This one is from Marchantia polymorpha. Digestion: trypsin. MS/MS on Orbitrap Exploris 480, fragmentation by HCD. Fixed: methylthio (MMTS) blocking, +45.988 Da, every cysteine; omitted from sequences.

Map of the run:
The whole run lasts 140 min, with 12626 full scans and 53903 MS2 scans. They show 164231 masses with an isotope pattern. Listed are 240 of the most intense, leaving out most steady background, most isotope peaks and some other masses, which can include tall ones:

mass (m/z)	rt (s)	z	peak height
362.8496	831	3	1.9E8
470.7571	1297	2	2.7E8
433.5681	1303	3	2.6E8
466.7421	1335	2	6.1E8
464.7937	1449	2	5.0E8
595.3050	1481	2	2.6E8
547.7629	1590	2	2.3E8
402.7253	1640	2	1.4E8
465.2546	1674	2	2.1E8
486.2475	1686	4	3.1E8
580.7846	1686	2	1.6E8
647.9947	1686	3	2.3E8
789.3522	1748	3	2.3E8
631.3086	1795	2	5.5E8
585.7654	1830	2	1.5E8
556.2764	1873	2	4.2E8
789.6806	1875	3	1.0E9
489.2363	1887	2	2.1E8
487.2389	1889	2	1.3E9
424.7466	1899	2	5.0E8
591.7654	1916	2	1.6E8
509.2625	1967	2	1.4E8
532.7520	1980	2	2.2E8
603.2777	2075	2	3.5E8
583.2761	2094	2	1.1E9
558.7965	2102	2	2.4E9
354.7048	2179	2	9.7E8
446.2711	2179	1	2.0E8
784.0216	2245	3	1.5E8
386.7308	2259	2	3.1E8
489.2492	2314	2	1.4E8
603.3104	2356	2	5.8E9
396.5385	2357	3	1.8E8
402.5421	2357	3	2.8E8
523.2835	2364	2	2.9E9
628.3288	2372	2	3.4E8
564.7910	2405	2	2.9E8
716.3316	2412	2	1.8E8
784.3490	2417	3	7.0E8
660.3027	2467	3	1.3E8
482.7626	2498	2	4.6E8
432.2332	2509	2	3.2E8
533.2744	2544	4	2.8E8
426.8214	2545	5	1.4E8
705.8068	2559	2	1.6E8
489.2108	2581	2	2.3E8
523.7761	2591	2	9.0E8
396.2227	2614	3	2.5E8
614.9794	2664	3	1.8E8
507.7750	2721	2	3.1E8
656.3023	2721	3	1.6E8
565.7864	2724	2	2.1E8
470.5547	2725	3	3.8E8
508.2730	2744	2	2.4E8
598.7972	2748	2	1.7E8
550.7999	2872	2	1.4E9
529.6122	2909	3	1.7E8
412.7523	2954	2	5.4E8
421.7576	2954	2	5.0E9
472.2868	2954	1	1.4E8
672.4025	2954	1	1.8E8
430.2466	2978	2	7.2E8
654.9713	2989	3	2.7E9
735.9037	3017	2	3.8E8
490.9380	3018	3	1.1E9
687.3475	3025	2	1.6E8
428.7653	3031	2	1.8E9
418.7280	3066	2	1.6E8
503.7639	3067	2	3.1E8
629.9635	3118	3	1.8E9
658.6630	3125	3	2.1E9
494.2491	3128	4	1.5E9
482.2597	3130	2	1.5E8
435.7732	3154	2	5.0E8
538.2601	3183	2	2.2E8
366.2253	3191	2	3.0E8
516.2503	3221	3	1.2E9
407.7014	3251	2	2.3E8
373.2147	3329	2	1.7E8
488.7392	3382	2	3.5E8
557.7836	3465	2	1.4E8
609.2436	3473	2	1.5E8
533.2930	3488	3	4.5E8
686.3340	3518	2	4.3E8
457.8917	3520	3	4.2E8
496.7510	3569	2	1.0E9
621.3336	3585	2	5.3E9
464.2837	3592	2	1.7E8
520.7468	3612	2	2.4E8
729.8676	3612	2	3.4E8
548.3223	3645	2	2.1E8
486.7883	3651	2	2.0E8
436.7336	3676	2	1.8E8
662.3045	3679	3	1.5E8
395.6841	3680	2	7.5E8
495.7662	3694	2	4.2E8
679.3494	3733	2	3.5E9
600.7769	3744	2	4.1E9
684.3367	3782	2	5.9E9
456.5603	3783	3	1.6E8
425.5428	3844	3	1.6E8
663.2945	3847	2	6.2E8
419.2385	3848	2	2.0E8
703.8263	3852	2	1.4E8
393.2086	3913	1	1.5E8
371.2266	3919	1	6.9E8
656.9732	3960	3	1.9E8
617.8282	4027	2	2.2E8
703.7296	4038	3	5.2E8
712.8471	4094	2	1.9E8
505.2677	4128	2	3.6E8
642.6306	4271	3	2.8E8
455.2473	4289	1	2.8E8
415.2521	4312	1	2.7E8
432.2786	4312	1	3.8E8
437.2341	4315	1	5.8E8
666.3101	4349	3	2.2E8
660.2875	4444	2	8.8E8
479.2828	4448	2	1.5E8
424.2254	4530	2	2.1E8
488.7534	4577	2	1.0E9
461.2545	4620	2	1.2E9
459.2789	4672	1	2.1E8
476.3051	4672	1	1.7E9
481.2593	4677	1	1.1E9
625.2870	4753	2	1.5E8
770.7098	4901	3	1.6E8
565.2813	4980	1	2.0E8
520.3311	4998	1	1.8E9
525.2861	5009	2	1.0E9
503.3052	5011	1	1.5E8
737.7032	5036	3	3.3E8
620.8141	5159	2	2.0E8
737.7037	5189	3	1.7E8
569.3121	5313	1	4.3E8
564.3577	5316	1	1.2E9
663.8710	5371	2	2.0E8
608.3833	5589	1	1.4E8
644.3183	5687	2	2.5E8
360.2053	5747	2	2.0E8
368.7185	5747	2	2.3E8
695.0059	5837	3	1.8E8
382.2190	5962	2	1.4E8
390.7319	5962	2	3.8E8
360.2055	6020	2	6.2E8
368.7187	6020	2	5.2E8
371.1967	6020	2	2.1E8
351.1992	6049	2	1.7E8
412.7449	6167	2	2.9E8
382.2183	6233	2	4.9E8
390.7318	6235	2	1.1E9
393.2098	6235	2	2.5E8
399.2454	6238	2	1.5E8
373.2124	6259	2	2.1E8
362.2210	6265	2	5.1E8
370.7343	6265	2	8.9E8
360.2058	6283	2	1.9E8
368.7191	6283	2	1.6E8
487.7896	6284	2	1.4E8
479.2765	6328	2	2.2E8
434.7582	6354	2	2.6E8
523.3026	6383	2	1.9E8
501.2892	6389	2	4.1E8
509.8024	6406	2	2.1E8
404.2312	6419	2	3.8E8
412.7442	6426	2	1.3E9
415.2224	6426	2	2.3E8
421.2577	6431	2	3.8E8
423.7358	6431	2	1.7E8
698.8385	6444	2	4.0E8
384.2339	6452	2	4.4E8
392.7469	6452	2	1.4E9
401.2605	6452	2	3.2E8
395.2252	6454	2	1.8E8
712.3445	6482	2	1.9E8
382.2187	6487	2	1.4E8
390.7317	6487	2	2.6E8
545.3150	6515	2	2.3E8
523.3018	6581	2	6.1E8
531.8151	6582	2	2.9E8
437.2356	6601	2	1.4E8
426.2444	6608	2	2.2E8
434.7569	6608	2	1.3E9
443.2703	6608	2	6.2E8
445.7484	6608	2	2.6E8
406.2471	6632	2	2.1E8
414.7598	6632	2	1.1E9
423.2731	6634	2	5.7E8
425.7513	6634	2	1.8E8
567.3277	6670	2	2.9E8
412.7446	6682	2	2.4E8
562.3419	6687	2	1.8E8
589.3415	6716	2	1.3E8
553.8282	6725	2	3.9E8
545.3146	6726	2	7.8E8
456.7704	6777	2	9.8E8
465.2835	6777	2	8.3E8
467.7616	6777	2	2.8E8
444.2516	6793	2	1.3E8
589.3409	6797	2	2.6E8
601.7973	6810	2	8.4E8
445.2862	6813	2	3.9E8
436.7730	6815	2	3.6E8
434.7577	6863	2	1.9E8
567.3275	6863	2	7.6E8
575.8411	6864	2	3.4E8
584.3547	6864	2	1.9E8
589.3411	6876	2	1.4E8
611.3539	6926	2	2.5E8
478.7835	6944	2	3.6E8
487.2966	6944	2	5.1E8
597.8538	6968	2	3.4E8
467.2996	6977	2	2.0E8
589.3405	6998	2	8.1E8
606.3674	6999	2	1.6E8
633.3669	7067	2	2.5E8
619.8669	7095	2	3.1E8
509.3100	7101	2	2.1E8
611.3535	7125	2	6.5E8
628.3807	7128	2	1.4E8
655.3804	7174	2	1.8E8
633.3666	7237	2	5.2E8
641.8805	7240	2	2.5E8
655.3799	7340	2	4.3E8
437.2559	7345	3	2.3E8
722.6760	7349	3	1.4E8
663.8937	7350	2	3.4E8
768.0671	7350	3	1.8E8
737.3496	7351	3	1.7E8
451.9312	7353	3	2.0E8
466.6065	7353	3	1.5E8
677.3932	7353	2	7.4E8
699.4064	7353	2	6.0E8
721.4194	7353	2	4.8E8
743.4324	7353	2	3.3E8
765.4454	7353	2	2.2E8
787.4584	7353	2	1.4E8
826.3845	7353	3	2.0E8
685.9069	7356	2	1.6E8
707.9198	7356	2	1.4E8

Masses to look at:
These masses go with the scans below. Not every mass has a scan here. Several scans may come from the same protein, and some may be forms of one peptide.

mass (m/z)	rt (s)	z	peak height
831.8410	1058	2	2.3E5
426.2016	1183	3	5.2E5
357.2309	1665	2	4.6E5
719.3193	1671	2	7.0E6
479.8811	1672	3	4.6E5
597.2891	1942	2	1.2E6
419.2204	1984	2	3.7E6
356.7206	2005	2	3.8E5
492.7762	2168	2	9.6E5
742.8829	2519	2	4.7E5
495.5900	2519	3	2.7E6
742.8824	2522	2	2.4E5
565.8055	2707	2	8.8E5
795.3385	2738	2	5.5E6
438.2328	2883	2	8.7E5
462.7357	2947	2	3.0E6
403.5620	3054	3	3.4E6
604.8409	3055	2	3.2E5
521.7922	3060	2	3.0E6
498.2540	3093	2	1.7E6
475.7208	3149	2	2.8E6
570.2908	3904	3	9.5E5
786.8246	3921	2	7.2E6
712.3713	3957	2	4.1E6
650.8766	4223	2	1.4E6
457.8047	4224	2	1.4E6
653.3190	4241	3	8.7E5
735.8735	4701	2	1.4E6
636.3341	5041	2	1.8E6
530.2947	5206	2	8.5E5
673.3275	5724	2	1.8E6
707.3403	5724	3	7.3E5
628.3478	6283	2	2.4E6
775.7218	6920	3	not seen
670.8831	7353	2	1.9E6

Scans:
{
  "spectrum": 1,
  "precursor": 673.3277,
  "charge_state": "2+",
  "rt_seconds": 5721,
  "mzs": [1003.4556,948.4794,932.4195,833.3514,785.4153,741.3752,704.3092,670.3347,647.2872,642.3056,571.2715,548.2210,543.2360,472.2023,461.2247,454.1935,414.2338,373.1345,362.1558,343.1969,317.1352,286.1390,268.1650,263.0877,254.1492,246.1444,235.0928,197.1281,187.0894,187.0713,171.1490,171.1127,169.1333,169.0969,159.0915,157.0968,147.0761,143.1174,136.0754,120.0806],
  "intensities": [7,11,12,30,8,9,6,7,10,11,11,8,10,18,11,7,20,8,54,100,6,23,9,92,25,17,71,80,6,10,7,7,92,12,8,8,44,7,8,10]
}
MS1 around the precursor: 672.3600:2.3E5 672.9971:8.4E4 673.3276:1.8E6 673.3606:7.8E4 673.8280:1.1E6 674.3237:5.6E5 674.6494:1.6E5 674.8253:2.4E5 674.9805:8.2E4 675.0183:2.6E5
Labelled peaks: none made
Candidate peptides: no confident match

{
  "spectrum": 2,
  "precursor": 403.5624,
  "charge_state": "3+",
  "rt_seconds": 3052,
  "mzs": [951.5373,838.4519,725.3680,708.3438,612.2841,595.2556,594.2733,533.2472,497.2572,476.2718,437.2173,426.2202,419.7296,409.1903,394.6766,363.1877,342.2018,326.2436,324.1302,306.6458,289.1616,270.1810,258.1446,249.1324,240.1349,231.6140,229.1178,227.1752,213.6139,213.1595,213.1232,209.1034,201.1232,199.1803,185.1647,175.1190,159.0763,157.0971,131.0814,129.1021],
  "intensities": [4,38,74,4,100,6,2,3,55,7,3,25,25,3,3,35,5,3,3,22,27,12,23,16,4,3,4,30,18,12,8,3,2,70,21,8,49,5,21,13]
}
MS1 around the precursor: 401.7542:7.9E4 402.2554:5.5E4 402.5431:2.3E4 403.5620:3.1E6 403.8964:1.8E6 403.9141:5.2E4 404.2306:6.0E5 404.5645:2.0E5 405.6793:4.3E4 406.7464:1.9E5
Labelled peaks: int(GV-28) 129.1021; a2 131.0814; int(GV) 157.0971; b2 159.0763; y1 175.1190; int(VI-28) 185.1647; int(IL-28) 199.1803; int(ID-28) 201.1232; int(AH) 209.1034; int(VI) 213.1595; y4^2 213.6139; int(IL) 227.1752; int(ID) 229.1178; b3-18 240.1349; y5^2 249.1324; b3 258.1446; int(GVI) 270.1810; y3 289.1616; y6^2 306.6458; int(DAH) 324.1302; int(VIL) 326.2436; int(LID) 342.2018; y7^2 363.1877; y4-17 409.1903; y8^2 419.7296; y4 426.2202; int(IDAH) 437.2173; y9^2 476.2718; y5 497.2572; y6-18 594.2733; y6-17 595.2556; y6 612.2841; y7-17 708.3438; y7 725.3680; y8 838.4519; y9 951.5373
Candidate peptides:
#1 TGVILIDAHGGR	0.99
Protein: DUF7932 domain-containing protein (AXG93_2035s1110, A0A176VP88)

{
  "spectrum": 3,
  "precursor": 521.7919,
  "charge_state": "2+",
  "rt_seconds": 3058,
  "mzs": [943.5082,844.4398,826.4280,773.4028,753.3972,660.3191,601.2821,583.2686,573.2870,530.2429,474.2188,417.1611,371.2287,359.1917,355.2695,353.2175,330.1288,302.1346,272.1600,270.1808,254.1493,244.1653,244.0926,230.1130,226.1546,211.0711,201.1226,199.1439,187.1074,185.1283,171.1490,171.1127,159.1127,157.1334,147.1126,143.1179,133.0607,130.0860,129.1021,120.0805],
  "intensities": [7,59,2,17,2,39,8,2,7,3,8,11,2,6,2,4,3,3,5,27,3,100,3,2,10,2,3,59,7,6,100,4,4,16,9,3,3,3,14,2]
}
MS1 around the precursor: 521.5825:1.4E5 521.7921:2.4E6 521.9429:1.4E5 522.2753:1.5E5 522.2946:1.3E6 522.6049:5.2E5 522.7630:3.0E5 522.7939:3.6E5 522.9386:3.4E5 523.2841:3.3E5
Labelled peaks: y1-18 129.1021; y1-17 130.0860; int(VA-28) 143.1179; y1 147.1126; int(AI-28) 157.1334; int(SV-28) 159.1127; int(VA) 171.1127; a2 171.1490; int(AI) 185.1283; int(SV) 187.1074; b2 199.1439; int(IS) 201.1226; y2-18 226.1546; y2 244.1653; int(AIS-18) 254.1493; b3 270.1808; int(AIS) 272.1600; int(SVD) 302.1346; int(VDD) 330.1288; y3 359.1917; int(VAIS) 371.2287; int(SVDD) 417.1611; y4 474.2188; y5 573.2870; y6 660.3191; y7 773.4028; y8-18 826.4280; y8 844.4398; y9 943.5082
Candidate peptides:
#1 VVAISVDDPK	0.99
Protein: inorganic diphosphatase (AXG93_2210s1200, A0A176VZA4)

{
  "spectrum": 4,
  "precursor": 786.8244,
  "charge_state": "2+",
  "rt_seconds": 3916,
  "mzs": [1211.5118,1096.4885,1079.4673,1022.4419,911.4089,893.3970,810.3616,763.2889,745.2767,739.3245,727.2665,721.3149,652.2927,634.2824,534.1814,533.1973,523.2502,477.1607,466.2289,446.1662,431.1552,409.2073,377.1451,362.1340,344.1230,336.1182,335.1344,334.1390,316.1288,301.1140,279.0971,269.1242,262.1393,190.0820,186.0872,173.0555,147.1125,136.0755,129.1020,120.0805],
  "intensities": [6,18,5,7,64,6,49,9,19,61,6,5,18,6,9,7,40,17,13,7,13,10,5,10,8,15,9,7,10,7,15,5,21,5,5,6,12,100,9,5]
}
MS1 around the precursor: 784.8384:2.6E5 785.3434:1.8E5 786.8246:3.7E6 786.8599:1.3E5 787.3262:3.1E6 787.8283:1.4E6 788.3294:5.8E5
Labelled peaks: immonium F 120.0805; y1-18 129.1020; immonium Y 136.0755; y1 147.1125; int(DG) 173.0555; int(GQ) 186.0872; y2 262.1393; int(YD) 279.0971; int(DGQ) 301.1140; a3 334.1390; int(YDG) 336.1182; b3-18 344.1230; b3 362.1340; int(GGFD) 377.1451; y3 409.2073; y4 466.2289; b4 477.1607; y5 523.2502; b5 534.1814; y6-18 634.2824; y6 652.2927; y7-18 721.3149; y7 739.3245; b7-18 745.2767; b7 763.2889; y8 810.3616; y9-18 893.3970; y9 911.4089; y10-17 1022.4419; y11-17 1079.4673; y11 1096.4885; y12 1211.5118
Candidate peptides:
#1 (-17.03)-QSYDGQTASEGGFDK	0.99
Protein: 23 kDa subunit of oxygen evolving system of photosystem II (AXG93_509s1060, A0A176W9F6)

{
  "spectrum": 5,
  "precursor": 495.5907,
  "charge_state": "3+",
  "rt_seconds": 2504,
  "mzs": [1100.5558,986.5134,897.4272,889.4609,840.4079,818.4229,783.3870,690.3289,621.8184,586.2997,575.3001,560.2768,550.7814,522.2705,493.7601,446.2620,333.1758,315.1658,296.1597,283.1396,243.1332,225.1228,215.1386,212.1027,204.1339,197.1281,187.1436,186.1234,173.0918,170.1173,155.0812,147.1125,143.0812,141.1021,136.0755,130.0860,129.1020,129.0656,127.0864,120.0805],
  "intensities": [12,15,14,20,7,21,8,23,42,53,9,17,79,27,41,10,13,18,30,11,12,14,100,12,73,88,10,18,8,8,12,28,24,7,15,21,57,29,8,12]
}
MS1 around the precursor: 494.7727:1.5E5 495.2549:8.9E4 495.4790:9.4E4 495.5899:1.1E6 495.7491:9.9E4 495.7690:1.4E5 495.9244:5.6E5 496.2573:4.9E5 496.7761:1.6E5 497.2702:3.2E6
Labelled peaks: int(GP-28) 127.0864; int(AG) 129.0656; y1-18 129.1020; y1-17 130.0860; int(AA) 143.0812; y1 147.1125; int(GP) 155.0812; y2-18 186.1234; y2 204.1339; int(GGP) 212.1027; a2 215.1386; b2-18 225.1228; b2 243.1332; int(AGGP) 283.1396; b3-18 296.1597; y3-18 315.1658; y3 333.1758; y4 446.2620; y9^2 493.7601; y10^2 522.2705; y11^2 550.7814; y5 575.3001; y12^2 586.2997; y13^2 621.8184; y6 690.3289; y7 818.4229; y8 889.4609; y9 986.5134; y11 1100.5558
Candidate peptides:
#1 EIAAGGPAKDELEGK	0.99
Protein: Activator of Hsp90 ATPase AHSA1-like N-terminal domain-containing protein (AXG93_4022s1090, A0A176VZB0)

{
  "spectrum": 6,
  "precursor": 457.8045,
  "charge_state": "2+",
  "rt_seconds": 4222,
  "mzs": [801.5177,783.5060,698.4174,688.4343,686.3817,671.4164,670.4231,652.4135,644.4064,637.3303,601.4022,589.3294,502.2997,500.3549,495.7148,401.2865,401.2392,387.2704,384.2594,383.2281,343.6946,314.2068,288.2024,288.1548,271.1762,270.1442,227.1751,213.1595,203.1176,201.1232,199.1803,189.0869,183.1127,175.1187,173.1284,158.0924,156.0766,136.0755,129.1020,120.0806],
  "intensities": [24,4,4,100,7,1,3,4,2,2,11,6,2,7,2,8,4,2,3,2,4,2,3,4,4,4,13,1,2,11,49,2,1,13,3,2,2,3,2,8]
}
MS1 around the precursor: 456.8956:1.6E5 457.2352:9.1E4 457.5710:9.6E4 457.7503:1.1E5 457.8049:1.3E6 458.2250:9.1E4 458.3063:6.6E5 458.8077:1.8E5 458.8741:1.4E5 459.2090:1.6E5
Labelled peaks: y1-17 158.0924; int(LS-28) 173.1284; y1 175.1187; int(LS-18) 183.1127; int(ST) 189.0869; a2 199.1803; int(LS) 201.1232; int(VL) 213.1595; b2 227.1751; int(STV-18) 270.1442; y2-17 271.1762; int(STV) 288.1548; y2 288.2024; b3 314.2068; y3-17 384.2594; int(LSTV) 401.2392; y3 401.2865; y4 500.3549; y5 601.4022; y6-18 670.4231; y6 688.4343; y7-18 783.5060; y7 801.5177
Candidate peptides:
#1 ILSTVLIR	0.99
Protein: DUF7932 domain-containing protein (AXG93_2035s1110, A0A176VP88)

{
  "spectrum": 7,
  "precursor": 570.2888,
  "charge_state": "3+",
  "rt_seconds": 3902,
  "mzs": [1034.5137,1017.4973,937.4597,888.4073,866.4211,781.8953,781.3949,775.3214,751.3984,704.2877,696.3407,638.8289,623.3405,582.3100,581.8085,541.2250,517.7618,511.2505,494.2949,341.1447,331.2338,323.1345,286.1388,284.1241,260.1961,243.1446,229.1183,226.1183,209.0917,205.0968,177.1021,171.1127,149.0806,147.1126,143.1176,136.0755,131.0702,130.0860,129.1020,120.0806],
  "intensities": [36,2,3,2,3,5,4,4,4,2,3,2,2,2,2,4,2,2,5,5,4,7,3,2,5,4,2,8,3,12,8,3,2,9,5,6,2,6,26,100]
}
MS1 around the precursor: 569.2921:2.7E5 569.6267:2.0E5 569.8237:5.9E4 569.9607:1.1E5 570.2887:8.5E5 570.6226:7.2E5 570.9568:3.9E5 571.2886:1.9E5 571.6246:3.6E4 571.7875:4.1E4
Labelled peaks: immonium F 120.0806; y1-18 129.1020; y1-17 130.0860; immonium Y 136.0755; int(GL-28) 143.1176; y1 147.1126; int(GL) 171.1127; a2 177.1021; b2 205.0968; int(LD) 229.1183; int(NK) 243.1446; y2 260.1961; int(PAD) 284.1241; int(GLD) 286.1388; y3 331.2338; y4 494.2949; y9^2 517.7618; int(PADQE) 541.2250; y10^2 581.8085; y10^2 iso1 582.3100; y5 623.3405; y11^2 638.8289; y12^2 696.3407; int(PADQEY) 704.2877; y6 751.3984; y14^2 781.3949; y14^2 iso1 781.8953; y7 866.4211; y8 937.4597; y9 1034.5137
Candidate peptides:
#1 FGLDNKPADQEYALK	0.99
Protein: inorganic diphosphatase (AXG93_2210s1200, A0A176VZA4)

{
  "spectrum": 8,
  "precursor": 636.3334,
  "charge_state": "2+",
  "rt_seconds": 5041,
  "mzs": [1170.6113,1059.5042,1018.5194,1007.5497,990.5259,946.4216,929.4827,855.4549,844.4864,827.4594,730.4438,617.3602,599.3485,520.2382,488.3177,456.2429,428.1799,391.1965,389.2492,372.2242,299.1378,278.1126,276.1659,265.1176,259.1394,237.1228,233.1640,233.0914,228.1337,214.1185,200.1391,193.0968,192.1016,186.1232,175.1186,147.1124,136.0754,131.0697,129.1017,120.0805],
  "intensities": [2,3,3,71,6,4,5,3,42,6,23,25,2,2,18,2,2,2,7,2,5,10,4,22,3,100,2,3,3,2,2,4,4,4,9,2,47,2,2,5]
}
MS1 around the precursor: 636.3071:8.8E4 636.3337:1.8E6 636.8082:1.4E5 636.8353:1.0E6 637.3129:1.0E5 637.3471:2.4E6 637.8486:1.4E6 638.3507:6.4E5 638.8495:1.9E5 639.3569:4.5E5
Labelled peaks: immonium Y 136.0754; y1 175.1186; int(NL-28) 200.1391; int(NL) 228.1337; a2 237.1228; y2-17 259.1394; b2 265.1176; y2 276.1659; int(YN) 278.1126; y3-17 372.2242; y3 389.2492; int(YNL) 391.1965; b3 428.1799; int(NLEV) 456.2429; y4 488.3177; int(YNLE) 520.2382; y5-18 599.3485; y5 617.3602; y6 730.4438; y7-17 827.4594; y7 844.4864; y8-17 990.5259; y8 1007.5497; y9 1170.6113
Candidate peptides:
#1 TYYNLEVLTR	0.99
Protein: 23 kDa subunit of oxygen evolving system of photosystem II (AXG93_509s1060, A0A176W9F6)

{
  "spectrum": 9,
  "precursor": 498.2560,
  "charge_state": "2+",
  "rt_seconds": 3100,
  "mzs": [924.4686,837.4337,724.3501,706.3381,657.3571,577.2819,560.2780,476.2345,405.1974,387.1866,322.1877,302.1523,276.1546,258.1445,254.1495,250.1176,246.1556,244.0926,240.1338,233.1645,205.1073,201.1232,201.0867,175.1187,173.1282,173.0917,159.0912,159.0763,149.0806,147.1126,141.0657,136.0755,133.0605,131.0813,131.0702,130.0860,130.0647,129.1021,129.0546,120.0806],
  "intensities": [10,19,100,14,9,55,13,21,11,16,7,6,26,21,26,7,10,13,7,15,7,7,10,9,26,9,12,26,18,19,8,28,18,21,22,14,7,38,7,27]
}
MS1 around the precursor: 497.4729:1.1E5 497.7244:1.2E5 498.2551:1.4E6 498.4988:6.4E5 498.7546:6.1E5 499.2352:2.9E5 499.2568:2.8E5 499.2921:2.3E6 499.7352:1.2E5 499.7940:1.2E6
Labelled peaks: immonium F 120.0806; y1-18 129.1021; y1-17 130.0860; a2 131.0813; b2-18 141.0657; y1 147.1126; b2 159.0763; int(TA) 173.0917; int(SI-28) 173.1282; int(AE) 201.0867; int(SI) 201.1232; b3-18 254.1495; y2-18 258.1445; y2 276.1546; y3-18 387.1866; y3 405.1974; y4 476.2345; y5 577.2819; y6-18 706.3381; y6 724.3501; y7 837.4337; y8 924.4686
Candidate peptides:
#1 ASIFTAEEK	0.99
Protein: 23 kDa subunit of oxygen evolving system of photosystem II (AXG93_509s1060, A0A176W9F6)

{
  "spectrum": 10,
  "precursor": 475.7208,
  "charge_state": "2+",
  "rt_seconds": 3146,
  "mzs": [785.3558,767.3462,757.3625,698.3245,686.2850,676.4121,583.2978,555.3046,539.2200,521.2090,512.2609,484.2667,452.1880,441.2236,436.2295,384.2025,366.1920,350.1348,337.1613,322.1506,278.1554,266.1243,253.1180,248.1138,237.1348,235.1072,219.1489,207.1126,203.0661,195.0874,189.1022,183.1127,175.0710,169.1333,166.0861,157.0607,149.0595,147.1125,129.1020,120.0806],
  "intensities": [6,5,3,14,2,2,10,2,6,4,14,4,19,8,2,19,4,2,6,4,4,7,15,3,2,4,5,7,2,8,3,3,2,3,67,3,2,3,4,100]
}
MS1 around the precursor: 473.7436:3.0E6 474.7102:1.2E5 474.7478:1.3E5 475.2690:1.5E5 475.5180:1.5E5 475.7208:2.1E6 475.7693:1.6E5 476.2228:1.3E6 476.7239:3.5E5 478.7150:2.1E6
Labelled peaks: immonium F 120.0806; y1 166.0861; int(DS-28) 175.0710; int(HG) 195.0874; int(DS) 203.0661; a2 219.1489; y2-18 235.1072; int(VH) 237.1348; y2 253.1180; int(HGA) 266.1243; int(HGAA) 337.1613; y3-18 350.1348; b3-18 366.1920; b3 384.2025; b4 441.2236; a5 484.2667; b5 512.2609; a6 555.3046; b6 583.2978; y7-18 686.2850; b7 698.3245; a8 757.3625; b8-18 767.3462; b8 785.3558
Candidate peptides:
#1 FVHGAADSF	0.99
Protein: 23 kDa subunit of oxygen evolving system of photosystem II (AXG93_509s1060, A0A176W9F6)

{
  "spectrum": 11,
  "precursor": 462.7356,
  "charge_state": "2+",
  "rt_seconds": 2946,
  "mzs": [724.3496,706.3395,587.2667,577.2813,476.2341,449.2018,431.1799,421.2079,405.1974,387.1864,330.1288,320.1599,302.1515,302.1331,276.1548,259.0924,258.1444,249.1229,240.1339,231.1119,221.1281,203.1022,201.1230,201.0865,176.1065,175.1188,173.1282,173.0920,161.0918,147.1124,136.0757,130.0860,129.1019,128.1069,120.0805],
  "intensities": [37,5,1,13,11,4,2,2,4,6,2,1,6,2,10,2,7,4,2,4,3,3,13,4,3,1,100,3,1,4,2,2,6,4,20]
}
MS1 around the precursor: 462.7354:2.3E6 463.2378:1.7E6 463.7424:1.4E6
Relative to scan 9, the neutral mass is about 71.04 Da lighter. The peaks in common include that scan's y1, y2, y3, y4, y5 and y6.
Labelled peaks: immonium F 120.0805; y1-18 129.1019; y1-17 130.0860; y1 147.1124; int(TA) 173.0920; a2 173.1282; int(AE) 201.0865; b2 201.1230; int(FT-28) 221.1281; int(FT-18) 231.1119; int(FT) 249.1229; y2-18 258.1444; int(EE) 259.0924; y2 276.1548; int(TAE) 302.1331; int(FTA-18) 302.1515; int(FTA) 320.1599; int(AEE) 330.1288; y3-18 387.1864; y3 405.1974; int(TAEE) 431.1799; int(FTAE) 449.2018; y4 476.2341; y5 577.2813; y6-18 706.3395; y6 724.3496
Candidate peptides:
#1 SIFTAEEK	0.99
Protein: 23 kDa subunit of oxygen evolving system of photosystem II (AXG93_509s1060, A0A176W9F6)

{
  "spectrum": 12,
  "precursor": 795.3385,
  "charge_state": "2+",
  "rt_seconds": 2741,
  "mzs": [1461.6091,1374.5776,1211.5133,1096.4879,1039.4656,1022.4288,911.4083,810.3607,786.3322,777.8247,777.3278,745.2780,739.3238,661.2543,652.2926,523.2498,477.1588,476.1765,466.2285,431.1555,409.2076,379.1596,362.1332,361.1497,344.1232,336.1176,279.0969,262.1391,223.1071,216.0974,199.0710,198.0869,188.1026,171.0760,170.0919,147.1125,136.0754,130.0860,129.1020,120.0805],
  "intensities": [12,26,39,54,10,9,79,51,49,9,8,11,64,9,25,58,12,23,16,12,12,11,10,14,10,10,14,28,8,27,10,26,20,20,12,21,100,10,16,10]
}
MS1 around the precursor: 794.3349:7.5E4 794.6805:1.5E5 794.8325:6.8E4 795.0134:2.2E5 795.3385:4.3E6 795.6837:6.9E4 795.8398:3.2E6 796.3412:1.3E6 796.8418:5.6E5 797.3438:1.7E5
Relative to scan 4, this peptide measures about 17.03 Da heavier. Recurring here: that scan's y4, y5, y6, y7, y8, y9, y11 and y12. Shifted by that mass: scan 4's b3 to 379.1596.
Labelled peaks: immonium F 120.0805; y1-18 129.1020; y1-17 130.0860; immonium Y 136.0754; y1 147.1125; a2 188.1026; b2-18 198.0869; b2-17 199.0710; b2 216.0974; y2 262.1391; int(YD) 279.0969; int(YDG) 336.1176; b3-18 361.1497; b3-17 362.1332; b3 379.1596; y3 409.2076; y4 466.2285; b4-18 476.1765; b4-17 477.1588; y5 523.2498; y6 652.2926; b6-18 661.2543; y7 739.3238; precursor-18^2 786.3322; y8 810.3607; y9 911.4083; y10 1039.4656; y11 1096.4879; y12 1211.5133; y13 1374.5776; y14 1461.6091
Candidate peptides:
#1 QSYDGQTASEGGFDK	0.99
Protein: 23 kDa subunit of oxygen evolving system of photosystem II (AXG93_509s1060, A0A176W9F6)

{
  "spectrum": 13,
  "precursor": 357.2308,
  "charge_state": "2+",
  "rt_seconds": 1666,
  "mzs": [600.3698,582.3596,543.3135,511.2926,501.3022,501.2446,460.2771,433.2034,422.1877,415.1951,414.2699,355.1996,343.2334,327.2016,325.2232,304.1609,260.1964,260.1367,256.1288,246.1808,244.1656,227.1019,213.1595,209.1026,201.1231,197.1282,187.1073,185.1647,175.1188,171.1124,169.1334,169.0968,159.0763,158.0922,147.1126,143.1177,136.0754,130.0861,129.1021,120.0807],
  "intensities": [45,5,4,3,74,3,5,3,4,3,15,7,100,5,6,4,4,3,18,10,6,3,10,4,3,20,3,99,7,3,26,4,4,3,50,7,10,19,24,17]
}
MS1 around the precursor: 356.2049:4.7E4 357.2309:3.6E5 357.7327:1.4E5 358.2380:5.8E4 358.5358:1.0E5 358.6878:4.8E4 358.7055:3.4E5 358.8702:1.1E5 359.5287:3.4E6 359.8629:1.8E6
Labelled peaks: y1-18 129.1021; y1-17 130.0861; y1 147.1126; int(SA) 159.0763; int(AP) 169.0968; int(PV-28) 169.1334; a2 185.1647; int(VS) 187.1073; int(PV) 197.1282; b2 213.1595; y2 246.1808; int(SAP) 256.1288; y3-18 325.2232; y3 343.2334; int(VSAP) 355.1996; y4 414.2699; y5 501.3022; y6-18 582.3596; y6 600.3698
Candidate peptides:
#1 IVSAPVK	0.99
Protein: 23 kDa subunit of oxygen evolving system of photosystem II (AXG93_509s1060, A0A176W9F6)

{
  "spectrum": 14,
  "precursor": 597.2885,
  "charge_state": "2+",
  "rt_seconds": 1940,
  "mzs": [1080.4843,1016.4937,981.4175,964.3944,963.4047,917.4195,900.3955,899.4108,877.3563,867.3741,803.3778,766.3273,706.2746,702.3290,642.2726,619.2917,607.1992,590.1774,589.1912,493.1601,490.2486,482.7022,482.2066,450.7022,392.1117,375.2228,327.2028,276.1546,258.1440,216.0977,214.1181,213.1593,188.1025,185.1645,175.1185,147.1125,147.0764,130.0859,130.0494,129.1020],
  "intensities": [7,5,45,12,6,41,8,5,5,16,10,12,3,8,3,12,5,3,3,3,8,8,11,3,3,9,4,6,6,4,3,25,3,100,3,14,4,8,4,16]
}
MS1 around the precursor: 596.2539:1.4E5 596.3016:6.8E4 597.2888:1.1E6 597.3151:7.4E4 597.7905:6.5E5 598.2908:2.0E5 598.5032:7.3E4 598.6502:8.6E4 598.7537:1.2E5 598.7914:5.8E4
Labelled peaks: y1-18 129.1020; y1-17 130.0859; y1 147.1125; a2 185.1645; int(NT-28) 188.1025; b2 213.1593; int(VN) 214.1181; int(NT) 216.0977; y2-18 258.1440; y2 276.1546; b3 327.2028; y3 375.2228; int(M(+15.99)ED) 392.1117; y8-18^2 482.2066; y8-17^2 482.7022; y4 490.2486; int(TM(+15.99)ED) 493.1601; y5 619.2917; y6-64 702.3290; y6 766.3273; y7-64 803.3778; y7 867.3741; y8-64 917.4195; y8-18 963.4047; y8-17 964.3944; y8 981.4175; y9-64 1016.4937; y9 1080.4843
Candidate peptides:
#1 LVNTM(+15.99)EDVEK	0.99
Protein: inorganic diphosphatase (AXG93_2210s1200, A0A176VZA4)

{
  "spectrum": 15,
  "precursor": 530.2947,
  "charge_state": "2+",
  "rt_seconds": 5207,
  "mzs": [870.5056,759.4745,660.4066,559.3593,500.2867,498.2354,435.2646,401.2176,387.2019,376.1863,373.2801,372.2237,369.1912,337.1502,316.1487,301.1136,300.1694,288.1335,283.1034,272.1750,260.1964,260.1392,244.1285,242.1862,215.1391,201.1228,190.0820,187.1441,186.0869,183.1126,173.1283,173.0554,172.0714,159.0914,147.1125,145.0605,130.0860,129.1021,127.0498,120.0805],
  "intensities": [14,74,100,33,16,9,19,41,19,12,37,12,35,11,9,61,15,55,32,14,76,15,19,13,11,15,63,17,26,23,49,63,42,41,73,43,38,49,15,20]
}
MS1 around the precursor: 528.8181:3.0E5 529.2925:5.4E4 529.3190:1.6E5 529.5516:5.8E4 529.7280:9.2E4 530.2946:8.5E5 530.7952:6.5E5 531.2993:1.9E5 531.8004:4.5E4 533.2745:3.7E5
Labelled peaks: y1-18 129.1021; y1-17 130.0860; a2 145.0605; y1 147.1125; immonium W 159.0914; b2 173.0554; int(VT-28) 173.1283; int(VT-18) 183.1126; int(GQ) 186.0869; int(VT) 201.1228; y2-18 242.1862; int(TW-28) 260.1392; y2 260.1964; int(WI-28) 272.1750; b3-18 283.1034; int(TW) 288.1335; int(WI) 300.1694; b3 301.1136; int(VTW-18) 369.1912; y3 373.2801; int(VTW) 387.2019; int(TWI) 401.2176; y7-18^2 435.2646; int(VTWI) 500.2867; y4 559.3593; y5 660.4066; y6 759.4745; y7-17 870.5056
Candidate peptides:
#1 DGQVTWILK	0.99
Protein: DUF7932 domain-containing protein (AXG93_2035s1110, A0A176VP88)

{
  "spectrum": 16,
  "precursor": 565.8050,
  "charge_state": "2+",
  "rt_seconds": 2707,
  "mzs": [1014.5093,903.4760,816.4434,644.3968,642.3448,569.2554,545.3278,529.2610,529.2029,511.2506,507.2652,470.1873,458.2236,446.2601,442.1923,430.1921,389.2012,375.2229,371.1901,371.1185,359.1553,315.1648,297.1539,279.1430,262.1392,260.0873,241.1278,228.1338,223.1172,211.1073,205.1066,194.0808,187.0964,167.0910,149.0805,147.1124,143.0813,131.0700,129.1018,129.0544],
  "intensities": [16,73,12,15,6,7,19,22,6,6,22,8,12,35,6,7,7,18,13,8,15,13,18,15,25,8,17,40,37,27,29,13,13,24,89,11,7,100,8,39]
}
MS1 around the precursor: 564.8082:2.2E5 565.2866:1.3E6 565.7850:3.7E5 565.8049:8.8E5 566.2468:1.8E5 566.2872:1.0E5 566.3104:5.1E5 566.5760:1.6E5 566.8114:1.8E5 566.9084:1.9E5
Labelled peaks: y1-18 129.1018; y1 147.1124; b2-17 211.1073; b2 228.1338; int(SGD) 260.0873; y2 262.1392; b3-18 297.1539; b3 315.1648; int(SGDV) 359.1553; int(GDVV) 371.1901; y3 375.2229; y4 446.2601; b5-17 470.1873; y10-18^2 507.2652; y5 545.3278; b6-17 569.2554; y6 644.3968; y8 816.4434; y9 903.4760; y10-17 1014.5093
Candidate peptides:
#1 VQSGDVVAIDK	0.99
Protein: RuvB-like helicase (AXG93_1617s1250, A0A176W6I0)

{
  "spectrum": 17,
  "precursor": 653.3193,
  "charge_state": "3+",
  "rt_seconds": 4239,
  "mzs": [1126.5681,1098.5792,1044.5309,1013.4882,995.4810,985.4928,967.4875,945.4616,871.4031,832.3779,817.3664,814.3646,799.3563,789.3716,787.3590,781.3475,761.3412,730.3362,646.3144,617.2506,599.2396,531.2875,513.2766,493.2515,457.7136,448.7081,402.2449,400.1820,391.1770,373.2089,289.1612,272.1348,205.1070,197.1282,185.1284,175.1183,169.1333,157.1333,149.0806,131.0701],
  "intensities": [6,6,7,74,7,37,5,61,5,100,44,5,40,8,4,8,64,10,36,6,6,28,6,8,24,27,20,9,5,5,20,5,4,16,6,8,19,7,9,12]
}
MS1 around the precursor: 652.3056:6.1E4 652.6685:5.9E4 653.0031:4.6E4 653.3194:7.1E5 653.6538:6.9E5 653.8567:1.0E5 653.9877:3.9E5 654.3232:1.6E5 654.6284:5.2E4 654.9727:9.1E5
Labelled peaks: int(IA-28) 157.1333; int(PV-28) 169.1333; y1 175.1183; int(IA) 185.1284; int(PV) 197.1282; y3-17 272.1348; y3 289.1612; b7-18^2 400.1820; y4 402.2449; b8-18^2 448.7081; b8^2 457.7136; y5-18 513.2766; y5 531.2875; b5-18 599.2396; b5 617.2506; y6 646.3144; b6 730.3362; y7 761.3412; a7 789.3716; b7-18 799.3563; y8-18 814.3646; b7 817.3664; y8 832.3779; y9 945.4616; a9 985.4928; b9-18 995.4810; b9 1013.4882; y10 1044.5309; a10 1098.5792; b10 1126.5681
Candidate peptides:
#1 ESDRELSPVIADDELGGR	0.99
Protein: DUF7932 domain-containing protein (AXG93_2035s1110, A0A176VP88)

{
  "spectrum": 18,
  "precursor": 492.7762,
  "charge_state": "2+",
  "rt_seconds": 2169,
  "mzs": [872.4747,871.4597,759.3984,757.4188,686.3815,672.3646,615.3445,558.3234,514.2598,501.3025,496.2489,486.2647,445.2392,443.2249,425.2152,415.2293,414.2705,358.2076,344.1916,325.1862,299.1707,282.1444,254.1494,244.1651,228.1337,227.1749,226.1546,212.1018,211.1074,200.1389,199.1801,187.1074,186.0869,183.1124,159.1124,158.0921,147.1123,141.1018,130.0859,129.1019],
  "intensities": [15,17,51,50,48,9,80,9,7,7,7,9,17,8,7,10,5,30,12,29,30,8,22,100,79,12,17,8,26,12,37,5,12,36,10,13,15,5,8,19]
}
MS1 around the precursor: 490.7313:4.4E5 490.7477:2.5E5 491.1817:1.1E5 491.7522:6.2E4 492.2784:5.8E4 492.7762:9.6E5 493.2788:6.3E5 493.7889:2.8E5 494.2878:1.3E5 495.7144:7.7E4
Labelled peaks: y1-18 129.1019; y1-17 130.0859; y1 147.1123; int(NA-28) 158.0921; int(NA) 186.0869; a2 200.1389; b2-17 211.1074; y2-18 226.1546; b2 228.1337; y2 244.1651; b3-17 282.1444; b3 299.1707; y4 414.2705; y5 501.3025; y6 558.3234; y7 615.3445; y8 686.3815; y9 757.4188; y10 871.4597
Candidate peptides:
#1 LNAAGGSGLPK	0.99
Protein: RAVE complex protein Rav1 C-terminal domain-containing protein (Mp_1g21310, A0AAF6ASL9)

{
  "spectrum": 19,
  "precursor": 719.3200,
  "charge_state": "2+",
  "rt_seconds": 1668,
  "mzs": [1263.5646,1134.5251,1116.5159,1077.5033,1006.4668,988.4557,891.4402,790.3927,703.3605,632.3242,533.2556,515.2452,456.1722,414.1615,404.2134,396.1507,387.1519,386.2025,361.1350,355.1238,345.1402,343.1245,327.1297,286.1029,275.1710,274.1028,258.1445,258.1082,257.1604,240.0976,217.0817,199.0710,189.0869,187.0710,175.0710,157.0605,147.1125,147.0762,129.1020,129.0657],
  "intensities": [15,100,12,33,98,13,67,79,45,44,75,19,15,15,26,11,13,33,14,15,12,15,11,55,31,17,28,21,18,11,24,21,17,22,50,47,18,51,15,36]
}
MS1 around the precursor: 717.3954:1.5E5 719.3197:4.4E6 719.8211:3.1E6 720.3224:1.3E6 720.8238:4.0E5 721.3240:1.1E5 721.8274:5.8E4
Labelled peaks: int(GA) 129.0657; y1-18 129.1020; a2 147.0762; y1 147.1125; b2-18 157.0605; b2 175.0710; int(EG) 187.0710; int(TS) 189.0869; int(SE-18) 199.0710; int(SE) 217.0817; int(EQ-18) 240.0976; y2-18 257.1604; int(EQ) 258.1082; y2-17 258.1445; int(SEG) 274.1028; y2 275.1710; b3-18 286.1029; b4-18 343.1245; int(SEGA) 345.1402; b4 361.1350; y3-18 386.2025; int(EEQ) 387.1519; y3 404.2134; b5-18 414.1615; y4-18 515.2452; y4 533.2556; y5 632.3242; y6 703.3605; y7 790.3927; y8 891.4402; y9-18 988.4557; y9 1006.4668; y10 1077.5033; y11-18 1116.5159; y11 1134.5251; y12 1263.5646
Candidate peptides:
#1 SSEGADTSAVEEQK	0.99
Protein: DUF7932 domain-containing protein (AXG93_2035s1110, A0A176VP88)

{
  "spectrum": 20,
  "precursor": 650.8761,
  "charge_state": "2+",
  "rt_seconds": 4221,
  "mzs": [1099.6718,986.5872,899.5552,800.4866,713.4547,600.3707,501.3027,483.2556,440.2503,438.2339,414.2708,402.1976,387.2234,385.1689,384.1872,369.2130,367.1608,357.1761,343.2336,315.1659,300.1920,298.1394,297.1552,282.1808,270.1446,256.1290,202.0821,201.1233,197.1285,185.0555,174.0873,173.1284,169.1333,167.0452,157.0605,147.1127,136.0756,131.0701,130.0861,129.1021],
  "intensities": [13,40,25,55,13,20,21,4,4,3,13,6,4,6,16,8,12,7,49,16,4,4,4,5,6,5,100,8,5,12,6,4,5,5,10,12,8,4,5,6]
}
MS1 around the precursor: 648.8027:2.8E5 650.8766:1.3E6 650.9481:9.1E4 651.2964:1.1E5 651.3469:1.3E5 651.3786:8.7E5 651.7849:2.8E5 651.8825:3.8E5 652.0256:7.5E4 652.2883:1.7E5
Against scan 13, the neutral mass is about 587.29 Da heavier. Recurring here: scan 13's y1, y3, y4, y5 and y6.
Labelled peaks: y1-18 129.1021; y1-17 130.0861; y1 147.1127; int(PV-28) 169.1333; int(LS-28) 173.1284; a2 174.0873; b2-17 185.0555; int(PV) 197.1285; int(LS) 201.1233; b2 202.0821; int(SAP) 256.1290; int(LSV-18) 282.1808; b3-18 297.1552; b3-17 298.1394; int(LSV) 300.1920; b3 315.1659; y3 343.2336; b4-18 384.1872; b4-17 385.1689; int(LSVS) 387.2234; b4 402.1976; y4 414.2708; b5-18 483.2556; y5 501.3027; y6 600.3707; y7 713.4547; y8 800.4866; y9 899.5552; y10 986.5872; y11 1099.6718
Candidate peptides:
#1 SNLSVSIVSAPVK	0.99
Protein: 23 kDa subunit of oxygen evolving system of photosystem II (AXG93_509s1060, A0A176W9F6)

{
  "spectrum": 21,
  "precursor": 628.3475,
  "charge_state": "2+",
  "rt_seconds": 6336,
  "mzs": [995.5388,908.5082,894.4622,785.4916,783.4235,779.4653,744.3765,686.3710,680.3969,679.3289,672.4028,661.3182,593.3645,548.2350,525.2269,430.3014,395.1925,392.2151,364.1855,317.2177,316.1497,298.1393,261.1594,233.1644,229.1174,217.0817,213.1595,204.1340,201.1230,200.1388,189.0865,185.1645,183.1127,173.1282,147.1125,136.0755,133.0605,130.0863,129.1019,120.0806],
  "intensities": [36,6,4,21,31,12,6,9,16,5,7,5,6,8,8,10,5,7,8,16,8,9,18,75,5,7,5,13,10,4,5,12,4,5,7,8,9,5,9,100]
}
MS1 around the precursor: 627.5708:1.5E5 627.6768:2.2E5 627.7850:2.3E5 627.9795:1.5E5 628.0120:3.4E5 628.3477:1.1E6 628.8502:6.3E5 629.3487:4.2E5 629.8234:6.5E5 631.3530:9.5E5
Labelled peaks: immonium F 120.0806; y1-18 129.1019; y1-17 130.0863; immonium Y 136.0755; y1 147.1125; int(LS-28) 173.1282; int(LS-18) 183.1127; int(SE-28) 189.0865; int(LS) 201.1230; y2 204.1340; int(SE) 217.0817; int(EV) 229.1174; a2 233.1644; b2 261.1594; int(SEV-18) 298.1393; int(SEV) 316.1497; y3 317.2177; int(SYL) 364.1855; y4 430.3014; y5 593.3645; y6 680.3969; y7 779.4653; y8 908.5082; y9 995.5388
Candidate peptides:
#1 FLSEVSYLLGK	0.99
Protein: 23 kDa subunit of oxygen evolving system of photosystem II (AXG93_509s1060, A0A176W9F6)

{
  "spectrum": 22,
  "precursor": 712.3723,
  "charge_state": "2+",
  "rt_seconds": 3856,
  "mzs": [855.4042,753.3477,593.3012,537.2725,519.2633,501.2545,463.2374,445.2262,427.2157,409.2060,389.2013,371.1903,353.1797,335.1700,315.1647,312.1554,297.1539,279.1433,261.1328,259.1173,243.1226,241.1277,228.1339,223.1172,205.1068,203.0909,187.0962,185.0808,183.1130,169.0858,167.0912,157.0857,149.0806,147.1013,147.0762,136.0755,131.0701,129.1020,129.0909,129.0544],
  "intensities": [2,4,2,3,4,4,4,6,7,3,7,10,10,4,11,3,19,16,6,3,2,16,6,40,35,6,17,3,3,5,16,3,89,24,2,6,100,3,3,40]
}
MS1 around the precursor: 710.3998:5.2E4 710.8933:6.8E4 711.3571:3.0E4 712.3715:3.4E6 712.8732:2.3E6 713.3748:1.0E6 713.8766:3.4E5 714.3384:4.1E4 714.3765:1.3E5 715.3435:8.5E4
Labelled peaks: none made
Candidate peptides: not identified

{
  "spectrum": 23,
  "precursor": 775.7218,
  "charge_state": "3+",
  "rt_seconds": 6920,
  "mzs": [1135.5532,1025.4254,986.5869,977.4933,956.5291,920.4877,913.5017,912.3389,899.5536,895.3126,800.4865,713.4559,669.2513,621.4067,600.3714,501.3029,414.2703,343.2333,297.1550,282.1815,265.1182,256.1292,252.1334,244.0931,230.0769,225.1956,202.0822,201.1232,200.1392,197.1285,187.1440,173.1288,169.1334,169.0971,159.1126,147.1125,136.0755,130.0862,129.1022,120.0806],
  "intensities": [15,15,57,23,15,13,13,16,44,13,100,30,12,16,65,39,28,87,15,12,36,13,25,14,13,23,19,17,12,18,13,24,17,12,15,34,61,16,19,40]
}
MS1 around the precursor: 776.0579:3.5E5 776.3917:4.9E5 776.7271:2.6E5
Compared with scan 20, this peptide measures about 1024.41 Da heavier. Shared peaks include that scan's y3, y4, y5, y6, y7, y8, y9 and y10.
Labelled peaks: immonium F 120.0806; y1-18 129.1022; y1-17 130.0862; immonium Y 136.0755; y1 147.1125; int(AP) 169.0971; int(PV-28) 169.1334; int(LS-28) 173.1288; int(PV) 197.1285; int(LS) 201.1232; int(SN) 202.0822; int(DN) 230.0769; int(DQ) 244.0931; int(SAP) 256.1292; a2 265.1182; y3 343.2333; y4 414.2703; y5 501.3029; y6 600.3714; b5 669.2513; y7 713.4559; y8 800.4865; b7-17 895.3126; y9 899.5536; b7 912.3389; y10 986.5869; b8 1025.4254
Candidate peptides:
#1 YEDNFDQLSNLSVSIVSAPVK	0.99
Protein: 23 kDa subunit of oxygen evolving system of photosystem II (AXG93_509s1060, A0A176W9F6)

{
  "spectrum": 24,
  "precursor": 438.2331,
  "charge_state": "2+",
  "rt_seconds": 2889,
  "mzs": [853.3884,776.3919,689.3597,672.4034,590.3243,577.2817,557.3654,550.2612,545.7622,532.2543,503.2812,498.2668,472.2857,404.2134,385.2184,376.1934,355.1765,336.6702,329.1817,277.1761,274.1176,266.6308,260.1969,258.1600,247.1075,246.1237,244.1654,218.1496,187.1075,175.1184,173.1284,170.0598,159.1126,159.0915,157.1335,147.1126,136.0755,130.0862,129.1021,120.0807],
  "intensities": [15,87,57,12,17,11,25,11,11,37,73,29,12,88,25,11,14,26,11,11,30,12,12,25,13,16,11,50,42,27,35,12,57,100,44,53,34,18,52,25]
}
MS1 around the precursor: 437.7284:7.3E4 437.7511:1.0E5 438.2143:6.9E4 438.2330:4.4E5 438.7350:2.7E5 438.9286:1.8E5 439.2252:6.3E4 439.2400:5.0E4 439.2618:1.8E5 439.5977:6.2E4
Labelled peaks: y1-18 129.1021; y1-17 130.0862; y1 147.1126; immonium W 159.0915; a2 159.1126; b2 187.1075; y2 218.1496; int(SW-28) 246.1237; int(SW) 274.1176; y3-18 329.1817; y6-17^2 336.6702; b3-18 355.1765; y4 404.2134; y5 503.2812; y6 689.3597; y7 776.3919
Candidate peptides:
#1 VSWVGEAK	0.99
Protein: Activator of Hsp90 ATPase AHSA1-like N-terminal domain-containing protein (AXG93_4022s1090, A0A176VZB0)

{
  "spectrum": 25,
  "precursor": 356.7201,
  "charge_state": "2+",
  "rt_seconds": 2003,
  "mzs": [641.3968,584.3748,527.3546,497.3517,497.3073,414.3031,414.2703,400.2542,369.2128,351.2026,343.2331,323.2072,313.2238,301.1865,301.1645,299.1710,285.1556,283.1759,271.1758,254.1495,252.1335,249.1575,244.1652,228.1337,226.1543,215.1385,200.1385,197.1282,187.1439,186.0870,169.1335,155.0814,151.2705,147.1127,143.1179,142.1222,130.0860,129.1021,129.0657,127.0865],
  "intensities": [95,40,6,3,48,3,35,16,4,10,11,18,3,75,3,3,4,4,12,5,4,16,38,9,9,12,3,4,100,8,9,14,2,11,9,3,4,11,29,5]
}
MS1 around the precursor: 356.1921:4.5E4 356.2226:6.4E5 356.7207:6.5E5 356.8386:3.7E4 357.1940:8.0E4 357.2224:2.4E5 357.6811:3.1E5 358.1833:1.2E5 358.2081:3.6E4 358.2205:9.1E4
Labelled peaks: int(GP-28) 127.0865; b2 129.0657; y1-18 129.1021; y1-17 130.0860; y1 147.1127; int(GP) 155.0814; b3 186.0870; y2-18 226.1543; int(GGL) 228.1337; y2 244.1652; a4 271.1758; y3-18 283.1759; b4 299.1710; y3 301.1865; y4 414.2703; y5 527.3546; y6 584.3748; y7 641.3968
Candidate peptides:
#1 AGGLIGPK	0.99
Protein: DUF7932 domain-containing protein (AXG93_2035s1110, A0A176VP88)

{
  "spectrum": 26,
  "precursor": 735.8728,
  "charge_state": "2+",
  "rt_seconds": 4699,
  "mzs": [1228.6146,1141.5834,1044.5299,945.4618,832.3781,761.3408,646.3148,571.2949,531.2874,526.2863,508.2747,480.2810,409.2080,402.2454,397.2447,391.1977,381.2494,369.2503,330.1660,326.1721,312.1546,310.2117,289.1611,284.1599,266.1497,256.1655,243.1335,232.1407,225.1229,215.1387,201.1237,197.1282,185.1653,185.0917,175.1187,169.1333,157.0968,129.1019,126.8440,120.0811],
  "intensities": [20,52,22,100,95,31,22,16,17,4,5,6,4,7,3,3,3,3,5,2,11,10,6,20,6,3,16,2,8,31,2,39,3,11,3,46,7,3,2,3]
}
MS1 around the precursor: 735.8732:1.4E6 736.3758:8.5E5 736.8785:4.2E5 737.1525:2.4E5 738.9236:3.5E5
Relative to scan 17, this peptide measures about 487.21 Da lighter. Shared peaks include that scan's y3, y4, y5, y6, y7, y8, y9 and y10. Shifted by that mass: that scan's b6 to 243.1335 (b2 here), b7 to 330.1660 (b3 here), b9 to 526.2863 (b5 here).
Labelled peaks: int(SP-28) 157.0968; int(PV-28) 169.1333; y1 175.1187; int(SP) 185.0917; int(PV) 197.1282; int(LS) 201.1237; a2 215.1387; b2-18 225.1229; y2 232.1407; b2 243.1335; int(SPV-18) 266.1497; int(SPV) 284.1599; y3 289.1611; int(PVI) 310.2117; b3-18 312.1546; b3 330.1660; int(PVIA) 381.2494; int(LSPV) 397.2447; y4 402.2454; b4-18 409.2080; b5-18 508.2747; b5 526.2863; y5 531.2874; y11^2 571.2949; y6 646.3148; y7 761.3408; y8 832.3781; y9 945.4618; y10 1044.5299; y11 1141.5834; y12 1228.6146
Candidate peptides:
#1 ELSPVIADDELGGR	0.99
Protein: DUF7932 domain-containing protein (AXG93_2035s1110, A0A176VP88)

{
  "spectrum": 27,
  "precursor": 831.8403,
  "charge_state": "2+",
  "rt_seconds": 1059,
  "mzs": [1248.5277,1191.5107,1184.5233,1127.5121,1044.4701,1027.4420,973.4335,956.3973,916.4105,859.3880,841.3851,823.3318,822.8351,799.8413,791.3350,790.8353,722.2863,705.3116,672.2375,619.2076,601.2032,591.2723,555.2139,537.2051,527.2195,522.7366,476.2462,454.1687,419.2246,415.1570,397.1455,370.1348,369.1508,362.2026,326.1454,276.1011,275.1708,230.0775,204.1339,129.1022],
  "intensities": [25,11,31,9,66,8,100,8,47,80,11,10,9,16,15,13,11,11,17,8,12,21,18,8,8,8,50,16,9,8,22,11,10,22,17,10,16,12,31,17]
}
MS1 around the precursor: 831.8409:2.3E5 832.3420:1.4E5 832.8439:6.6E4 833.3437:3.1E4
Labelled peaks: y1-18 129.1022; y2 204.1339; b3 230.0775; y3 275.1708; int(AGM(+15.99)) 276.1011; int(GPGN) 326.1454; y4 362.2026; b6-18 397.1455; b6 415.1570; y5 419.2246; b7-18 454.1687; y6 476.2462; y13^2 522.7366; b8-64 555.2139; y7 591.2723; b8-18 601.2032; b8 619.2076; b9-18 672.2375; y8 705.3116; precursor-64^2 799.8413; precursor-18^2 822.8351; precursor-17^2 823.3318; y10-18 841.3851; y10 859.3880; y11 916.4105; y12-17 956.3973; y12 973.4335; y13-17 1027.4420; y13 1044.4701; y14-64 1127.5121; y15-64 1184.5233; y14 1191.5107; y15 1248.5277
Candidate peptides:
#1 GGDGGAGM(+15.99)AGGPGNDGGSAGK	0.99
Protein: DUF7932 domain-containing protein (AXG93_2035s1110, A0A176VP88)

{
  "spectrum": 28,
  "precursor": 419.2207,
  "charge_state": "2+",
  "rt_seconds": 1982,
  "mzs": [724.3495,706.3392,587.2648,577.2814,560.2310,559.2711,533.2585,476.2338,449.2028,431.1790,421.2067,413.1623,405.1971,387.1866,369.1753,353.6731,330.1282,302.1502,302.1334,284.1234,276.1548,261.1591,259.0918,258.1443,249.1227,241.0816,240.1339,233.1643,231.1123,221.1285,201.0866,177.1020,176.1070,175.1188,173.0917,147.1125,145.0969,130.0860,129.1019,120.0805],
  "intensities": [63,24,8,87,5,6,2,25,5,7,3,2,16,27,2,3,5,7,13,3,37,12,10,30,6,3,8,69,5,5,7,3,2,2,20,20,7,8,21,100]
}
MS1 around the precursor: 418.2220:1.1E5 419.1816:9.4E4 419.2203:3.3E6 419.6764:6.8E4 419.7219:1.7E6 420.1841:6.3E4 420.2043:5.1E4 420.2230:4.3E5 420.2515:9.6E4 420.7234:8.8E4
Compared with scan 11, this peptide measures about 87.03 Da lighter. The peaks in common include that scan's y1, y2, y3, y4, y5 and y6.
Labelled peaks: immonium F 120.0805; y1-18 129.1019; y1-17 130.0860; int(TA-28) 145.0969; y1 147.1125; int(TA) 173.0917; int(AE) 201.0866; int(FT-28) 221.1285; int(FT-18) 231.1123; a2 233.1643; int(EE-18) 241.0816; int(FT) 249.1227; y2-18 258.1443; int(EE) 259.0918; b2 261.1591; y2 276.1548; int(TAE-18) 284.1234; int(TAE) 302.1334; int(AEE) 330.1282; y6-18^2 353.6731; y3-18 387.1866; y3 405.1971; int(TAEE) 431.1790; int(FTAE) 449.2028; y4 476.2338; y5-18 559.2711; y5 577.2814; y6-18 706.3392; y6 724.3495
Candidate peptides:
#1 IFTAEEK	0.99
Protein: 23 kDa subunit of oxygen evolving system of photosystem II (AXG93_509s1060, A0A176W9F6)

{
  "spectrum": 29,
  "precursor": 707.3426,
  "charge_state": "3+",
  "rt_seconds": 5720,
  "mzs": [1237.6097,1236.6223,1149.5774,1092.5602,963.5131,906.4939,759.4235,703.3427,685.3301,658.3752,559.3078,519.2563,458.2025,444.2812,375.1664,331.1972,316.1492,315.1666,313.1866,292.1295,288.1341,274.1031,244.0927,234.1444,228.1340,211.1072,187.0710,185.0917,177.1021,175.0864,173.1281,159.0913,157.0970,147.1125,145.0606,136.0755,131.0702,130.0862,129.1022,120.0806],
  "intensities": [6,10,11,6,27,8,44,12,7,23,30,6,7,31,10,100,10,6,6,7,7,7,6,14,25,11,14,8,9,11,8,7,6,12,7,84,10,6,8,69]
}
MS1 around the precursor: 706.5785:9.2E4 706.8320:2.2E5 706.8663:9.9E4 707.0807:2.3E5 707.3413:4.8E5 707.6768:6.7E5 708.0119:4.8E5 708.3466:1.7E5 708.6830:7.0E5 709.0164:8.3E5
Labelled peaks: immonium F 120.0806; y1-18 129.1022; y1-17 130.0862; immonium Y 136.0755; int(SG) 145.0606; y1 147.1125; y3-18^2 157.0970; int(PS) 185.0917; int(GE) 187.0710; b2-17 211.1072; b2 228.1340; y2 234.1444; int(GEG) 244.0927; int(SGE) 274.1031; int(SGF) 292.1295; y3-18 313.1866; b3 315.1666; int(TVD) 316.1492; y3 331.1972; y4 444.2812; b5 519.2563; y5 559.3078; y6 658.3752; b7-18 703.3427; y7 759.4235; y8 906.4939; y9 963.5131; y10 1092.5602; y11 1149.5774
Candidate peptides:
#1 VQSGFTTYSGEGFTVDLPSK	0.99
Protein: 23 kDa subunit of oxygen evolving system of photosystem II (AXG93_509s1060, A0A176W9F6)

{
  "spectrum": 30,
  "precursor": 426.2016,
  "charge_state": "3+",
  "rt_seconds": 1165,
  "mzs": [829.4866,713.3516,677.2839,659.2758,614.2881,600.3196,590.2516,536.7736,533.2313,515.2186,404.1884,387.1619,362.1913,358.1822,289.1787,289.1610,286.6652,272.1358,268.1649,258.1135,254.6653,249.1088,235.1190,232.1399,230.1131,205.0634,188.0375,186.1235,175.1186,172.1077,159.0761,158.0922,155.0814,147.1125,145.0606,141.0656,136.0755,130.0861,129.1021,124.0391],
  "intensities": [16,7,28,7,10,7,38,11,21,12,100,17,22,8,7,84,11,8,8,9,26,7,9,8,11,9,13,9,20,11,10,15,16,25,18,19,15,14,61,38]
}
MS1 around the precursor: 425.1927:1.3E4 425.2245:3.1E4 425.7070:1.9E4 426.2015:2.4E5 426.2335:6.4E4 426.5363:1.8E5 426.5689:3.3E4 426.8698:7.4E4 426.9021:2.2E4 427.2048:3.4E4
Labelled peaks: b2-64 141.0656; int(SG) 145.0606; int(PG) 155.0814; y1-17 158.0922; y1 175.1186; b2 205.0634; y2 232.1399; y5-18^2 258.1135; int(PGL) 268.1649; y3-17 272.1358; y3 289.1610; y11^3 358.1822; y4-17 387.1619; y4 404.1884; y5-18 515.2186; y5 533.2313; y11^2 536.7736; y6 590.2516; b6 600.3196; y7-18 659.2758; y7 677.2839
Candidate peptides:
#1 GM(+15.99)KPGLSGEN(+0.98)GGR	0.99
Protein: DUF7932 domain-containing protein (AXG93_2035s1110, A0A176VP88)

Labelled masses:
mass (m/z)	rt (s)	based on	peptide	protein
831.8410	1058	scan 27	GGDGGAGM(+15.99)AGGPGNDGGSAGK	DUF7932 domain-containing protein (A0A176VP88)
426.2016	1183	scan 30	GM(+15.99)KPGLSGEN(+0.98)GGR	DUF7932 domain-containing protein (A0A176VP88)
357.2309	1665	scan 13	IVSAPVK	23 kDa subunit of oxygen evolving system of photosystem II (A0A176W9F6)
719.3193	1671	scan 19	SSEGADTSAVEEQK	DUF7932 domain-containing protein (A0A176VP88)
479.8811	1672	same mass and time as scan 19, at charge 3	SSEGADTSAVEEQK	DUF7932 domain-containing protein (A0A176VP88)
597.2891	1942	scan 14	LVNTM(+15.99)EDVEK	inorganic diphosphatase (A0A176VZA4)
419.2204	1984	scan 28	IFTAEEK	23 kDa subunit of oxygen evolving system of photosystem II (A0A176W9F6)
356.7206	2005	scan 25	AGGLIGPK	DUF7932 domain-containing protein (A0A176VP88)
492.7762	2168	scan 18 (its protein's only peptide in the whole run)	LNAAGGSGLPK	RAVE complex protein Rav1 C-terminal domain-containing protein (A0AAF6ASL9) (rests on one peptide)
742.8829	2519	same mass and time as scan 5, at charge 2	EIAAGGPAKDELEGK	Activator of Hsp90 ATPase AHSA1-like N-terminal domain-containing protein (A0A176VZB0)
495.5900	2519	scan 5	EIAAGGPAKDELEGK	Activator of Hsp90 ATPase AHSA1-like N-terminal domain-containing protein (A0A176VZB0)
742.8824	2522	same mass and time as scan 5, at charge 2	EIAAGGPAKDELEGK	Activator of Hsp90 ATPase AHSA1-like N-terminal domain-containing protein (A0A176VZB0)
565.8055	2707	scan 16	VQSGDVVAIDK	RuvB-like helicase (A0A176W6I0)
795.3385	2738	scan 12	QSYDGQTASEGGFDK	23 kDa subunit of oxygen evolving system of photosystem II (A0A176W9F6)
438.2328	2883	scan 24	VSWVGEAK	Activator of Hsp90 ATPase AHSA1-like N-terminal domain-containing protein (A0A176VZB0)
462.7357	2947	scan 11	SIFTAEEK	23 kDa subunit of oxygen evolving system of photosystem II (A0A176W9F6)
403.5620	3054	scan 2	TGVILIDAHGGR	DUF7932 domain-containing protein (A0A176VP88)
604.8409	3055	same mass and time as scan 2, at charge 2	TGVILIDAHGGR	DUF7932 domain-containing protein (A0A176VP88)
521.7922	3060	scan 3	VVAISVDDPK	inorganic diphosphatase (A0A176VZA4)
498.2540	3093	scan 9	ASIFTAEEK	23 kDa subunit of oxygen evolving system of photosystem II (A0A176W9F6)
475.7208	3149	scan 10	FVHGAADSF	23 kDa subunit of oxygen evolving system of photosystem II (A0A176W9F6)
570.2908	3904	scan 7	FGLDNKPADQEYALK	inorganic diphosphatase (A0A176VZA4)
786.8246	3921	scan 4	(-17.03)-QSYDGQTASEGGFDK	23 kDa subunit of oxygen evolving system of photosystem II (A0A176W9F6)
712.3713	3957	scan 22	no label	-
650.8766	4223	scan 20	SNLSVSIVSAPVK	23 kDa subunit of oxygen evolving system of photosystem II (A0A176W9F6)
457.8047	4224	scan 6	ILSTVLIR	DUF7932 domain-containing protein (A0A176VP88)
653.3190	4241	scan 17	ESDRELSPVIADDELGGR	DUF7932 domain-containing protein (A0A176VP88)
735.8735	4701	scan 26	ELSPVIADDELGGR	DUF7932 domain-containing protein (A0A176VP88)
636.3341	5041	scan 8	TYYNLEVLTR	23 kDa subunit of oxygen evolving system of photosystem II (A0A176W9F6)
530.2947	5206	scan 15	DGQVTWILK	DUF7932 domain-containing protein (A0A176VP88)
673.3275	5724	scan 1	no label	-
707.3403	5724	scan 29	VQSGFTTYSGEGFTVDLPSK	23 kDa subunit of oxygen evolving system of photosystem II (A0A176W9F6)
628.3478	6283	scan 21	FLSEVSYLLGK	23 kDa subunit of oxygen evolving system of photosystem II (A0A176W9F6)
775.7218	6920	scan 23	YEDNFDQLSNLSVSIVSAPVK	23 kDa subunit of oxygen evolving system of photosystem II (A0A176W9F6)
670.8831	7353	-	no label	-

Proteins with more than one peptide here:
- Scans 2, 6, 15, 17, 19, 25, 26, 27 and 30: 9 peptides of DUF7932 domain-containing protein (AXG93_2035s1110, A0A176VP88). These scans cover residues 4-17, 195-202, 227-244, 251-262, 293-326, 417-424 and 443-451 of its 1164 residues.
- Scans 3, 7 and 14: 3 peptides of inorganic diphosphatase (AXG93_2210s1200, A0A176VZA4). These scans cover residues 662-671, 674-683 and 710-724 of its 749 residues.
- Scans 4, 8, 9, 10, 11, 12, 13, 20, 21, 23, 28 and 29: 11 peptides of 23 kDa subunit of oxygen evolving system of photosystem II (AXG93_509s1060, A0A176W9F6). These scans cover residues 235-254, 270-290, 301-326, 332-340, 346-355 and 396-404 of its 407 residues.
- Scans 5 and 24: 2 peptides of Activator of Hsp90 ATPase AHSA1-like N-terminal domain-containing protein (AXG93_4022s1090, A0A176VZB0). These scans cover residues 89-96 and 162-176 of its 350 residues.